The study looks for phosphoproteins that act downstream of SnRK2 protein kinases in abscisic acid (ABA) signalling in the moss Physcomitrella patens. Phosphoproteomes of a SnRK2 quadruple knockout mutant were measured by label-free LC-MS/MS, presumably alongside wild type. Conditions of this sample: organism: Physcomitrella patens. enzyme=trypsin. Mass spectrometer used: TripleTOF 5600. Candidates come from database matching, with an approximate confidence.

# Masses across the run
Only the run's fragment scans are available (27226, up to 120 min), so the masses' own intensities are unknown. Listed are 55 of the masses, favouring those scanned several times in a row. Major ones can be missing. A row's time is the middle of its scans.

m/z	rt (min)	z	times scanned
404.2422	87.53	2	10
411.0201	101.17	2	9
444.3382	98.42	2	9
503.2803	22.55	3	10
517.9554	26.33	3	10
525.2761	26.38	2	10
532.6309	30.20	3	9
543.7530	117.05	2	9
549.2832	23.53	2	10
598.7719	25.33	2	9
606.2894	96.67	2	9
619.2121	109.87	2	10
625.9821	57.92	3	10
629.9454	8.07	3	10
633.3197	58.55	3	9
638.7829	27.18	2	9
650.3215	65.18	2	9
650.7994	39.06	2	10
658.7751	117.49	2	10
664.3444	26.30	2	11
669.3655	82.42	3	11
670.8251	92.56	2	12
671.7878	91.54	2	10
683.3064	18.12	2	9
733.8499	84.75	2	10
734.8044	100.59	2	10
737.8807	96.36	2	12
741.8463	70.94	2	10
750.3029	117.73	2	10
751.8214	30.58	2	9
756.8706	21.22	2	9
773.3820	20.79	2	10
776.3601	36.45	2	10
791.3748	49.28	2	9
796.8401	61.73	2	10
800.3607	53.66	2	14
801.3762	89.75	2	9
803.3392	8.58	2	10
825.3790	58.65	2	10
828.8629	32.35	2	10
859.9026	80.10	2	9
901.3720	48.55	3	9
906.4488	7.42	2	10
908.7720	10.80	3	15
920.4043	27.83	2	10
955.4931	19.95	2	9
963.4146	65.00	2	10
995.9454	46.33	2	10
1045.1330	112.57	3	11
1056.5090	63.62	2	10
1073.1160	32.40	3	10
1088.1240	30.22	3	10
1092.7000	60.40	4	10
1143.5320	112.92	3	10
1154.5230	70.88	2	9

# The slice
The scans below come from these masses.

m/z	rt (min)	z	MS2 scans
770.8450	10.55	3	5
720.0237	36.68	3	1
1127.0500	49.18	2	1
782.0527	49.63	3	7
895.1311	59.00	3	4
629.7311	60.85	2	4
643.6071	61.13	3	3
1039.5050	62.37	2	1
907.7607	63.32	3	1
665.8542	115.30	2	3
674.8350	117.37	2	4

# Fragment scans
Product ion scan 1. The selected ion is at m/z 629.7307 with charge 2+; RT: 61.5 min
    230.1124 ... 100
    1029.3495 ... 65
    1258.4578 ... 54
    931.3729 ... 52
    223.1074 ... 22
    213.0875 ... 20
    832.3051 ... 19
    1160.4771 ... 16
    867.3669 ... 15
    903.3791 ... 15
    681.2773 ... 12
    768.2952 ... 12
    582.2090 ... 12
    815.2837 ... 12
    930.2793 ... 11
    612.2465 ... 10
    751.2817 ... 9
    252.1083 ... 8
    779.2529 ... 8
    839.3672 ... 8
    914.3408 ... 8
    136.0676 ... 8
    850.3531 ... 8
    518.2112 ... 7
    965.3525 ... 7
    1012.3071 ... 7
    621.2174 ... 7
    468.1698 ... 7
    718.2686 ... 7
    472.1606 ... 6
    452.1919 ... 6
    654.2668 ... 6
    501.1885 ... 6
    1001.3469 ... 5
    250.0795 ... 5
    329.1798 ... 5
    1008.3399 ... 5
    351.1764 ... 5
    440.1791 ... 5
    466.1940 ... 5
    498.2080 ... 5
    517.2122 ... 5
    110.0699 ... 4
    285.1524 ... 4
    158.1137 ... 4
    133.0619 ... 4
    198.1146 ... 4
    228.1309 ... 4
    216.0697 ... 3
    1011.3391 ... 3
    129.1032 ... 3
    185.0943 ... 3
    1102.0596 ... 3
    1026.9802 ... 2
Proposed peptides:
1) SYS[+79.9663]NM[+15.9949]HNVPN [35%]
2) S[+79.9663]YSNM[+15.9949]HNVPN [30%]
Localization is not certain.
Peak assignments (first sequence): imm H = 110.0699, y1 = 133.0619, y2-NH3 = 213.0875, a2 = 223.1074, y2 = 230.1124, int HN = 252.1083, y3 = 329.1798, int HNV = 351.1764, b8-H3PO4++ = 466.1940, int M[+15.9949]HNV = 498.2080, p-NH3++ = 621.2174, b6-H3PO4 = 718.2686, b7-H3PO4 = 832.3051, b7 = 930.2793, b8-H3PO4 = 931.3729, b8-CH4SO = 965.3525, a8 = 1001.3469, b8-H2O = 1011.3391, b8-NH3 = 1012.3071, b8 = 1029.3495, p = 1258.4578

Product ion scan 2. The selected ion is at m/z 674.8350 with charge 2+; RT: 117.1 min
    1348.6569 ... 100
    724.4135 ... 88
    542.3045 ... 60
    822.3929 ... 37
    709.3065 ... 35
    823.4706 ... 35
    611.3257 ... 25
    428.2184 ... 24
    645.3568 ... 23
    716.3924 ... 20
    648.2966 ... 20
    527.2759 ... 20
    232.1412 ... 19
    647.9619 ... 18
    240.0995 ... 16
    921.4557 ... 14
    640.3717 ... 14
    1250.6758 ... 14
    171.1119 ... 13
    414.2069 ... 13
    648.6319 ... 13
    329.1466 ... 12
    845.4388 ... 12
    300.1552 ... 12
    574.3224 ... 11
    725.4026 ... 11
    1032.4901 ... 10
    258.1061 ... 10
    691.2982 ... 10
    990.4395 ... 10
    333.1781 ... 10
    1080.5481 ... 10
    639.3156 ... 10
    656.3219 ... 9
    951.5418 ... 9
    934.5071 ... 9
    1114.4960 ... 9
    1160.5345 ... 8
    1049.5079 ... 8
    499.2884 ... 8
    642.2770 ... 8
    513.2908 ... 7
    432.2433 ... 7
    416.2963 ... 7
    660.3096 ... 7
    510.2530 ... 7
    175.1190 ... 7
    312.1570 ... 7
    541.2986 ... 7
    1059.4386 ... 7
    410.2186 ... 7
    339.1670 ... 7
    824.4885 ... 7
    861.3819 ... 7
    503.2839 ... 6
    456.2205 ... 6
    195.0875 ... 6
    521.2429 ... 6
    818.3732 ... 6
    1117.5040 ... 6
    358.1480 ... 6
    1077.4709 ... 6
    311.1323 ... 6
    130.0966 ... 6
Proposed peptides:
1) VAEQVLS[+79.9663]PNVGR [99%]
Peak assignments: b2 = 171.1119, y1 = 175.1190, y2 = 232.1412, int EQ-H2O = 240.0995, int EQ = 258.1061, b3 = 300.1552, int AEQ-H2O = 311.1323, int AEQ = 329.1466, b4 = 428.2184, a5 = 499.2884, b5-NH3 = 510.2530, b5 = 527.2759, y5 = 542.3045, y6-H3PO4 = 611.3257, b6 = 640.3717, y6-H2O = 691.2982, y6 = 709.3065, y7-H3PO4 = 724.4135, y7 = 822.3929, y8-H3PO4 = 823.4706, y8 = 921.4557, y9-H3PO4 = 951.5418, y9-NH3 = 1032.4901, y9 = 1049.5079, y10-H2O = 1160.5345, p = 1348.6569
Probably mixed in: IYHVM[+15.9949]SNESTEAAAAVADK, 3+, precursor 674.99. Ions: y3 = 333.1781, y4 = 432.2433, y5 = 503.2839, y6 = 574.3224, y7 = 645.3568, y8 = 716.3924, y9 = 845.4388, b8 = 990.4395, b9 = 1077.4709

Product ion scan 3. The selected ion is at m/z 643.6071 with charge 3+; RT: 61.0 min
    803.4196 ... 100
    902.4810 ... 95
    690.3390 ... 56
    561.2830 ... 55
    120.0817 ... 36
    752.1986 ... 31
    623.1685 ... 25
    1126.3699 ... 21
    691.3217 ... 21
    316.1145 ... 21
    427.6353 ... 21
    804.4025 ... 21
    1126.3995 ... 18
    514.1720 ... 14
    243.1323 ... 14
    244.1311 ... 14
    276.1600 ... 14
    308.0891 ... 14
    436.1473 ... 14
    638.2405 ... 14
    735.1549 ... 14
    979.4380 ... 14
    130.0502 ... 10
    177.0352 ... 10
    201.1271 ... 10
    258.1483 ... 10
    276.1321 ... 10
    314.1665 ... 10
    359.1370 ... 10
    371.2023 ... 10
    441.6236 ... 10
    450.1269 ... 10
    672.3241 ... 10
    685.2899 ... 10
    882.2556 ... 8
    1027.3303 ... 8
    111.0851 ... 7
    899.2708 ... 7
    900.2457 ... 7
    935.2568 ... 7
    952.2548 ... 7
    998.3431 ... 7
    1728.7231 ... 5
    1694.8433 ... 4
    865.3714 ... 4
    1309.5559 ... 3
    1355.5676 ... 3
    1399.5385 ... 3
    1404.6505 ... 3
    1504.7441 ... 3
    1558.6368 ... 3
Proposed peptides:
1) NC[+305.0682]DNFQVLEADVEK [85%]
Peak assignments: imm F = 120.0817, y2-H2O = 258.1483, y2 = 276.1600, int EAD = 316.1145, y5 = 561.2830, y6-H2O = 672.3241, y6 = 690.3390, b4 = 752.1986, y7 = 803.4196, b5-NH3 = 882.2556, b5 = 899.2708, y8 = 902.4810, b6 = 1027.3303, b7 = 1126.3995

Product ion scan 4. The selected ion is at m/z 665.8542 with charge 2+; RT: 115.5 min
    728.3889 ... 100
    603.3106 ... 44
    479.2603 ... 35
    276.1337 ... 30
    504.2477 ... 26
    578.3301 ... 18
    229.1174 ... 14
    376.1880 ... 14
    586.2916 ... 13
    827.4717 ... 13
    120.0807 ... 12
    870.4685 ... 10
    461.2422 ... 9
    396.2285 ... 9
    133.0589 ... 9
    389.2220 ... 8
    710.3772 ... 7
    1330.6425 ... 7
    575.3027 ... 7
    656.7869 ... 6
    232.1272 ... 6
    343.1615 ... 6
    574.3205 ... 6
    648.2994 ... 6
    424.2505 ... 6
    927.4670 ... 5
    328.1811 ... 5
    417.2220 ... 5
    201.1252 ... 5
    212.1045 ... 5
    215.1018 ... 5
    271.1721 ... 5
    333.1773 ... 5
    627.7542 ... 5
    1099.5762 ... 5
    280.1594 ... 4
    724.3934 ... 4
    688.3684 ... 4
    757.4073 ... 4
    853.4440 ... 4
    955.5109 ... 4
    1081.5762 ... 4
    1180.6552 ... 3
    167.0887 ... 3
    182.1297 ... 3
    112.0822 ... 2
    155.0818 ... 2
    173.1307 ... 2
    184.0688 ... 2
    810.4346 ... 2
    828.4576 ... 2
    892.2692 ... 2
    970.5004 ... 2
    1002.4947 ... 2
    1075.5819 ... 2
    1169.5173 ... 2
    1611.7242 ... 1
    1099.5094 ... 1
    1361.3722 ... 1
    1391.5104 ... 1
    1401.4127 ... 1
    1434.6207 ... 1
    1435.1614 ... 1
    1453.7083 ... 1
Proposed peptides:
1) DLFQVPGIGATVN [99%]
Peak assignments: imm F = 120.0807, y1 = 133.0589, int PG = 155.0818, a2 = 201.1252, y2-NH3 = 215.1018, b2 = 229.1174, y2 = 232.1272, int FQ = 276.1337, y3 = 333.1773, b3 = 376.1880, y5 = 461.2422, b4 = 504.2477, y6 = 574.3205, b5-NH3 = 586.2916, b5 = 603.3106, y8-H2O = 710.3772, y8 = 728.3889, y9-NH3 = 810.4346, y9 = 827.4717, b8-NH3 = 853.4440, b8 = 870.4685, y10 = 955.5109, b11-H2O = 1081.5762, b11 = 1099.5762, b12-H2O = 1180.6552

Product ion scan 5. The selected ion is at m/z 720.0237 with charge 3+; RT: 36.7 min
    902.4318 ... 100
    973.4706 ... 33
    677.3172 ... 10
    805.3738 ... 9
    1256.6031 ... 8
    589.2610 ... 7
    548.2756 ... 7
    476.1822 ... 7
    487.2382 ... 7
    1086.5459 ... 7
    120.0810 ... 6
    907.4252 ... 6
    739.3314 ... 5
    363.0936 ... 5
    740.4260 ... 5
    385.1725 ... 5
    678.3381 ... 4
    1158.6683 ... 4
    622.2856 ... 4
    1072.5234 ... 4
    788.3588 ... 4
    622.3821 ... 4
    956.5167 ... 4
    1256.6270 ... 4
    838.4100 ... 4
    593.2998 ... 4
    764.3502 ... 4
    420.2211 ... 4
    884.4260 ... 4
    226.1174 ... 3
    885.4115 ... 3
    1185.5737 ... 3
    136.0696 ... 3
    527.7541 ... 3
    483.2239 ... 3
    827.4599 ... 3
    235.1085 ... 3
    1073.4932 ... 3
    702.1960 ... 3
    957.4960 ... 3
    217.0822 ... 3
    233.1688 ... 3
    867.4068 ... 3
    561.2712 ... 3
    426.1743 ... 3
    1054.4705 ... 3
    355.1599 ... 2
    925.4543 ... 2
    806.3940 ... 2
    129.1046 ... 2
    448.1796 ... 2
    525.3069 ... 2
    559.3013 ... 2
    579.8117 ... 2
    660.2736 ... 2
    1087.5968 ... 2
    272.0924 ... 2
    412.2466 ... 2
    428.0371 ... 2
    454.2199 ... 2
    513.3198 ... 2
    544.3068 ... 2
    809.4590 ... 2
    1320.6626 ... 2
Proposed peptides:
1) S[+79.9663]KTLTQVSFIAPQEQTGSR [50%]
2) SKT[+79.9663]LTQVSFIAPQEQTGSR [30%]
3) SKTLT[+79.9663]QVSFIAPQEQTGSR [20%]
Localization is not certain.
Peak assignments (first sequence): imm F = 120.0810, int PQ = 226.1174, int SF = 235.1085, int PQE = 355.1599, y4 = 420.2211, b8-H2O++ = 454.2199, y9++ = 487.2382, b9-H2O++ = 527.7541, b10-H3PO4++ = 544.3068, y5 = 548.2756, b10++ = 593.2998, y6 = 677.3172, b6 = 739.3314, b7-H3PO4 = 740.4260, y7-NH3 = 788.3588, y7 = 805.3738, b8-H3PO4 = 827.4599, b7 = 838.4100, y8-H2O = 884.4260, y8-NH3 = 885.4115, y8 = 902.4318, b8-H2O = 907.4252, b8 = 925.4543, y9 = 973.4706, b9 = 1072.5234, y10 = 1086.5459, b10-H3PO4 = 1087.5968, b11-H3PO4 = 1158.6683, b10 = 1185.5737, b11 = 1256.6270, y12 = 1320.6626

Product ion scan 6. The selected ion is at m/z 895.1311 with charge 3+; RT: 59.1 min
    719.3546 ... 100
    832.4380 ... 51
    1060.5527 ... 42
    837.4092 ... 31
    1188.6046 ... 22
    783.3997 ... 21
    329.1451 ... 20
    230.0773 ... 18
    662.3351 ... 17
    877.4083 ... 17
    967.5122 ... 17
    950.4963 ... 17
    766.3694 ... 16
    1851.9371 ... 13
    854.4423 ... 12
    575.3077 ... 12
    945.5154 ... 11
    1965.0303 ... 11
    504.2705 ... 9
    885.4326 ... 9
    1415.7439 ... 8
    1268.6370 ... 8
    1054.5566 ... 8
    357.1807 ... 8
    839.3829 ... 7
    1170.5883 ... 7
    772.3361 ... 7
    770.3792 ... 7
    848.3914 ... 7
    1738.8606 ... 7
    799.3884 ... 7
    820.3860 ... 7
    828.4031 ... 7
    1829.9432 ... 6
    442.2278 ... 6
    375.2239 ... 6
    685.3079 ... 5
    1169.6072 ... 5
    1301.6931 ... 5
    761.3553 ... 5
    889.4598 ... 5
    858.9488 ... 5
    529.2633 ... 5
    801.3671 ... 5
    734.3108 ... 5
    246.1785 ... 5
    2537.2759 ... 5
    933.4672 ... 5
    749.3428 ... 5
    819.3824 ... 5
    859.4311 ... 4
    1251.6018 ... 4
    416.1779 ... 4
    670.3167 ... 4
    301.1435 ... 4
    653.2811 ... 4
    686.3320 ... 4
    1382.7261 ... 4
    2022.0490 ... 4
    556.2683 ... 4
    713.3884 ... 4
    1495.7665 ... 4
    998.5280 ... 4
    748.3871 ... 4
Proposed peptides:
1) DNVLNNLALSDVNLQDILGSAEEVK [99%]
Peak assignments: b2 = 230.0773, y2 = 246.1785, b3 = 329.1451, y3 = 375.2239, int SDVN = 416.1779, b4 = 442.2278, y4 = 504.2705, b5 = 556.2683, y5 = 575.3077, b6-NH3 = 653.2811, y6 = 662.3351, b6 = 670.3167, y7 = 719.3546, b7-NH3 = 766.3694, b7 = 783.3997, y8 = 832.4380, b8-NH3 = 837.4092, b8 = 854.4423, y16++ = 858.9488, p-NH3+++ = 889.4598, y9 = 945.5154, b9-NH3 = 950.4963, b9 = 967.5122, y19-H2O++ = 998.5280, b10 = 1054.5566, y10 = 1060.5527, y22-NH3++ = 1169.6072, y11-H2O = 1170.5883, y11 = 1188.6046, b12-NH3 = 1251.6018, b12 = 1268.6370, y12 = 1301.6931, y13 = 1415.7439, b14 = 1495.7665, b16 = 1738.8606, y17 = 1829.9432, b17 = 1851.9371, b18 = 1965.0303, b19 = 2022.0490, b24 = 2537.2759

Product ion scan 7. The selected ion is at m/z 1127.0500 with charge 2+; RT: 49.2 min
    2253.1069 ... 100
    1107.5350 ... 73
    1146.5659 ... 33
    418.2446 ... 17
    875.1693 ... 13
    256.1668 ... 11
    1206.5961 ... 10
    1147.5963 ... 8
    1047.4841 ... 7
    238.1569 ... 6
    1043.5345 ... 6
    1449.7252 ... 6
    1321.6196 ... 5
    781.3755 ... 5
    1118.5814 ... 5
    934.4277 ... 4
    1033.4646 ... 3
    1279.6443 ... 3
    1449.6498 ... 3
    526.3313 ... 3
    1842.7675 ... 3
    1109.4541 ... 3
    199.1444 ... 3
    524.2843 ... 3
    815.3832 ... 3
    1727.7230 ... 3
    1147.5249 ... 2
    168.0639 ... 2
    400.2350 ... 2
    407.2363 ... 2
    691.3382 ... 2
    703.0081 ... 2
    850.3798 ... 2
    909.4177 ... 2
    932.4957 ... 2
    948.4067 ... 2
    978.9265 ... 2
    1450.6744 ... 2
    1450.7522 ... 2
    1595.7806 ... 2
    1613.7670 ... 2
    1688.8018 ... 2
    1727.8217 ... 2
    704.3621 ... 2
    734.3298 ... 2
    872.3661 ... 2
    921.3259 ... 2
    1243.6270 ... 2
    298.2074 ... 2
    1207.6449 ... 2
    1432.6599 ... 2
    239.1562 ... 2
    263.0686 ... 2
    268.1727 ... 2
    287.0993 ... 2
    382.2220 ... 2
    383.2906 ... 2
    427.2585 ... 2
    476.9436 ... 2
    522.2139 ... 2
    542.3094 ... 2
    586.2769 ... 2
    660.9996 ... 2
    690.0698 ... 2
Proposed peptides:
1) VVVIDDYQDVPTQSESALM[+15.9949]K [99%]
Peak assignments: b2 = 199.1444, b3 = 298.2074, y3 = 407.2363, b5 = 526.3313, y7 = 781.3755, y8 = 909.4177, y10-CH4SO = 1043.5345, b9 = 1047.4841, y10 = 1107.5350, b10 = 1146.5659, y11 = 1206.5961, b11 = 1243.6270, y12 = 1321.6196, y13-NH3 = 1432.6599, b15 = 1688.8018, p = 2253.1069

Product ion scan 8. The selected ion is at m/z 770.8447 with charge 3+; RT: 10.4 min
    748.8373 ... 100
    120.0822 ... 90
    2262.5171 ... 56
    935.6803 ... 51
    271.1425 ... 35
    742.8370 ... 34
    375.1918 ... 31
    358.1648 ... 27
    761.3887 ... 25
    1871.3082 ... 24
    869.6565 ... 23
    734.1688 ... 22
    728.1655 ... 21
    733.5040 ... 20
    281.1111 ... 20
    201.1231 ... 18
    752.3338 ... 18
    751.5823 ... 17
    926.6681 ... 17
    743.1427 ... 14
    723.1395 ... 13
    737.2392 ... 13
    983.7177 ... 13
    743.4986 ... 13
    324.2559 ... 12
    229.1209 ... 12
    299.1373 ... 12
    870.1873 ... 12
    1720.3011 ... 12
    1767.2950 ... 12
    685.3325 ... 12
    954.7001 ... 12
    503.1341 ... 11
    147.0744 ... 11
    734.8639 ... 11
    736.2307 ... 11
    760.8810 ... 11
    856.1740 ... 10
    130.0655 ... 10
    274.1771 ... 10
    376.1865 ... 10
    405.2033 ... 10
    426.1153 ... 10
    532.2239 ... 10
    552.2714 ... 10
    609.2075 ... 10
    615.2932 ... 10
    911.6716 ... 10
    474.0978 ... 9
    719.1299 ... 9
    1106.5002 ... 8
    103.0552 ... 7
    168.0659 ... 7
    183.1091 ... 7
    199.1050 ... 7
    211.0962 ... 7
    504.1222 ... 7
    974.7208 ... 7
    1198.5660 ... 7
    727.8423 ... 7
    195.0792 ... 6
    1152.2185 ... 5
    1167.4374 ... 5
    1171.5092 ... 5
Proposed peptides: none found

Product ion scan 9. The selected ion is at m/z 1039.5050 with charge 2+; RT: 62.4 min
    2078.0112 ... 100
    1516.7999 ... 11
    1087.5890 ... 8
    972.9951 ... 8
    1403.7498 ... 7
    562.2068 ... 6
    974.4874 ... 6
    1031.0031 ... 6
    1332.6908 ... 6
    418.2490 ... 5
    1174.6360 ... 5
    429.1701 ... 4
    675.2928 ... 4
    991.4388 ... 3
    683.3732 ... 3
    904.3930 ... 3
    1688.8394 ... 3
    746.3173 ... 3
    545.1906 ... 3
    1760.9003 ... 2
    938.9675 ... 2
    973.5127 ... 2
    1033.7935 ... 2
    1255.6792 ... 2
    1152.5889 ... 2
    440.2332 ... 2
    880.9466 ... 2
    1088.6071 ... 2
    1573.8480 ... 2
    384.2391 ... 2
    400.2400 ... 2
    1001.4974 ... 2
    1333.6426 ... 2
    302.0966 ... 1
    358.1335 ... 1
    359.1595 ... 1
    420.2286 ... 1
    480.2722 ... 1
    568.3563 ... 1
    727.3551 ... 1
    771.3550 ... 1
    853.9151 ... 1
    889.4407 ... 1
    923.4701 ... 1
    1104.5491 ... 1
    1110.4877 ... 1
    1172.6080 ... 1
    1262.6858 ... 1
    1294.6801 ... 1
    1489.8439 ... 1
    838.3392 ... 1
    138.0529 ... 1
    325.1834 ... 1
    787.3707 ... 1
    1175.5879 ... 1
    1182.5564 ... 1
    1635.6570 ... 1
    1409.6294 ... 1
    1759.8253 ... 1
Proposed peptides:
1) RVQLADQYLSSAALGDANAD [90%]
Peak assignments: y3-NH3 = 302.0966, int GDAN = 358.1335, b3 = 384.2391, y6-NH3 = 545.1906, y6 = 562.2068, b5 = 568.3563, y7 = 675.2928, b6 = 683.3732, y8 = 746.3173, y10 = 904.3930, b19++ = 972.9951, b8 = 974.4874, y11 = 991.4388, p-NH3++ = 1031.0031, b9 = 1087.5890, b10 = 1174.6360, b12 = 1332.6908, b13 = 1403.7498, b14 = 1516.7999, b15 = 1573.8480, b16 = 1688.8394, p = 2078.0112

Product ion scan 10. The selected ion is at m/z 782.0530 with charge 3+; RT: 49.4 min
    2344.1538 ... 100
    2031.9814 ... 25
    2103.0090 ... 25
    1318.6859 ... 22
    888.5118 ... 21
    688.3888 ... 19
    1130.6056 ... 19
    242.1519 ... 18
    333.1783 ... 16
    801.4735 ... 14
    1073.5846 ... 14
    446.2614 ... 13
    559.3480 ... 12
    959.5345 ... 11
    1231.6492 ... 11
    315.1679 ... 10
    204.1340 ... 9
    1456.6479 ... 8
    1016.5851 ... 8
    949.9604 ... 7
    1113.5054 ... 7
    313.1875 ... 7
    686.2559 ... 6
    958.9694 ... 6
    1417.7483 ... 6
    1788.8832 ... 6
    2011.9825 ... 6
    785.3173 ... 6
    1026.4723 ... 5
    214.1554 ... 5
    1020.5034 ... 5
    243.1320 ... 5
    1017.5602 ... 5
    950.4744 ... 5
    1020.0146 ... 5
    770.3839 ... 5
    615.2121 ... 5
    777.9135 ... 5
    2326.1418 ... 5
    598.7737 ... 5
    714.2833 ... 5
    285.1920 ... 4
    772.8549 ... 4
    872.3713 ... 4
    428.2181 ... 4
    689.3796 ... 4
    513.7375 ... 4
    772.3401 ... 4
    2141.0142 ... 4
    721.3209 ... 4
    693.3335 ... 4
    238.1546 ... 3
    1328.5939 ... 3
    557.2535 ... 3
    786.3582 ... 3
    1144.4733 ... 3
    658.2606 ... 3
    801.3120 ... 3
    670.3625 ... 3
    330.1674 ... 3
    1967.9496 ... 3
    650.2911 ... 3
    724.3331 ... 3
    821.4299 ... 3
Proposed peptides:
1) AGLADQM[+15.9949]SHVSTGGGASLELLEGK [99%]
Peak assignments: y2 = 204.1340, a3 = 214.1554, b3 = 242.1519, int LE = 243.1320, a4 = 285.1920, b4 = 313.1875, y3-H2O = 315.1679, int SLE = 330.1674, y3 = 333.1783, b5 = 428.2181, y4 = 446.2614, b10++ = 513.7375, b11++ = 557.2535, y5 = 559.3480, b12-H2O++ = 598.7737, y6 = 688.3888, b17++ = 772.3401, y16++ = 777.9135, y7 = 801.4735, y17++ = 821.4299, y8 = 888.5118, b20++ = 949.9604, y19-NH3++ = 950.4744, y19++ = 958.9694, y9 = 959.5345, b10 = 1026.4723, y11 = 1073.5846, b11 = 1113.5054, y12 = 1130.6056, y13 = 1231.6492, y14 = 1318.6859, b14 = 1328.5939, y15 = 1417.7483, b16 = 1456.6479, y18 = 1788.8832, b21 = 2011.9825, y20 = 2031.9814, y21 = 2103.0090, b22 = 2141.0142, p = 2344.1538

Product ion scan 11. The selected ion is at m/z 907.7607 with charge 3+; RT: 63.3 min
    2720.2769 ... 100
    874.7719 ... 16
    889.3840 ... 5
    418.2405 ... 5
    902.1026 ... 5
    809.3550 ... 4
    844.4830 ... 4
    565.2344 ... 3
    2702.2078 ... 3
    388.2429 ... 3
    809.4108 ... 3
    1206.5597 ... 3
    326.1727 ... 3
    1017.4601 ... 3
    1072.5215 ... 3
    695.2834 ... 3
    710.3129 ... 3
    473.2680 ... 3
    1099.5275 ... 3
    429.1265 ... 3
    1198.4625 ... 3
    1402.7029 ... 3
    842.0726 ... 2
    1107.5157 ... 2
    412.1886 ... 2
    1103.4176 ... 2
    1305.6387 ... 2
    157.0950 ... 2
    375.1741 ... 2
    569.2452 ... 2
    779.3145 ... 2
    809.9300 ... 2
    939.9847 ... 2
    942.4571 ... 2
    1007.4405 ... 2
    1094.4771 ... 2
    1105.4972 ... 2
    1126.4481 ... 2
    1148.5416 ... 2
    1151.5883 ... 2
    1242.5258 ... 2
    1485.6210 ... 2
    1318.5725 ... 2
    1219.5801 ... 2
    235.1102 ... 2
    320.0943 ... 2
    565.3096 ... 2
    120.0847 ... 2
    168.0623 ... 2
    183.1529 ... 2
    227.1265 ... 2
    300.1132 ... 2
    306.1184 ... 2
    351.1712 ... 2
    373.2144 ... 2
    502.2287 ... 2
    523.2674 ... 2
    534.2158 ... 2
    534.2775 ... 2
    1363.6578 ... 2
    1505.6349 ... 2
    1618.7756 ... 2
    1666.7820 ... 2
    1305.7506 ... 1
Proposed peptides:
1) VPIDM[+15.9949]GDETESKPSYLSIPS[+79.9663]FRR via the M+1 peak [45%]
2) VPIDM[+15.9949]GDETESKPSYLS[+79.9663]IPSFRR via the M+1 peak [40%]
Localization is not certain.
Peak assignments (first sequence): y13++ = 809.4108, y7-H3PO4 = 844.4830, p-H3PO4+++ = 874.7719, y16-H3PO4++ = 939.9847, y7 = 942.4571, y19-H3PO4++ = 1099.5275, y19++ = 1148.5416, y10 = 1305.6387, b12 = 1318.5725, y11 = 1402.7029, b14-NH3 = 1485.6210, p = 2720.2769

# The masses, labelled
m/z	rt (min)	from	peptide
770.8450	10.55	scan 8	unknown
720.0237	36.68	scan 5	S[+79.9663]KTLTQVSFIAPQEQTGSR (site uncertain)
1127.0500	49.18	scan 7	VVVIDDYQDVPTQSESALM[+15.9949]K
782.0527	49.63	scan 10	AGLADQM[+15.9949]SHVSTGGGASLELLEGK
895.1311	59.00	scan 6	DNVLNNLALSDVNLQDILGSAEEVK
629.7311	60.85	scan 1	SYS[+79.9663]NM[+15.9949]HNVPN (only a guess)
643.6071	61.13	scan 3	NC[+305.0682]DNFQVLEADVEK
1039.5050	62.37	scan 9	RVQLADQYLSSAALGDANAD
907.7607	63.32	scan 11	VPIDM[+15.9949]GDETESKPSYLSIPS[+79.9663]FRR via the M+1 peak (site uncertain)
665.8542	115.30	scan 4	DLFQVPGIGATVN
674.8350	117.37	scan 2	VAEQVLS[+79.9663]PNVGR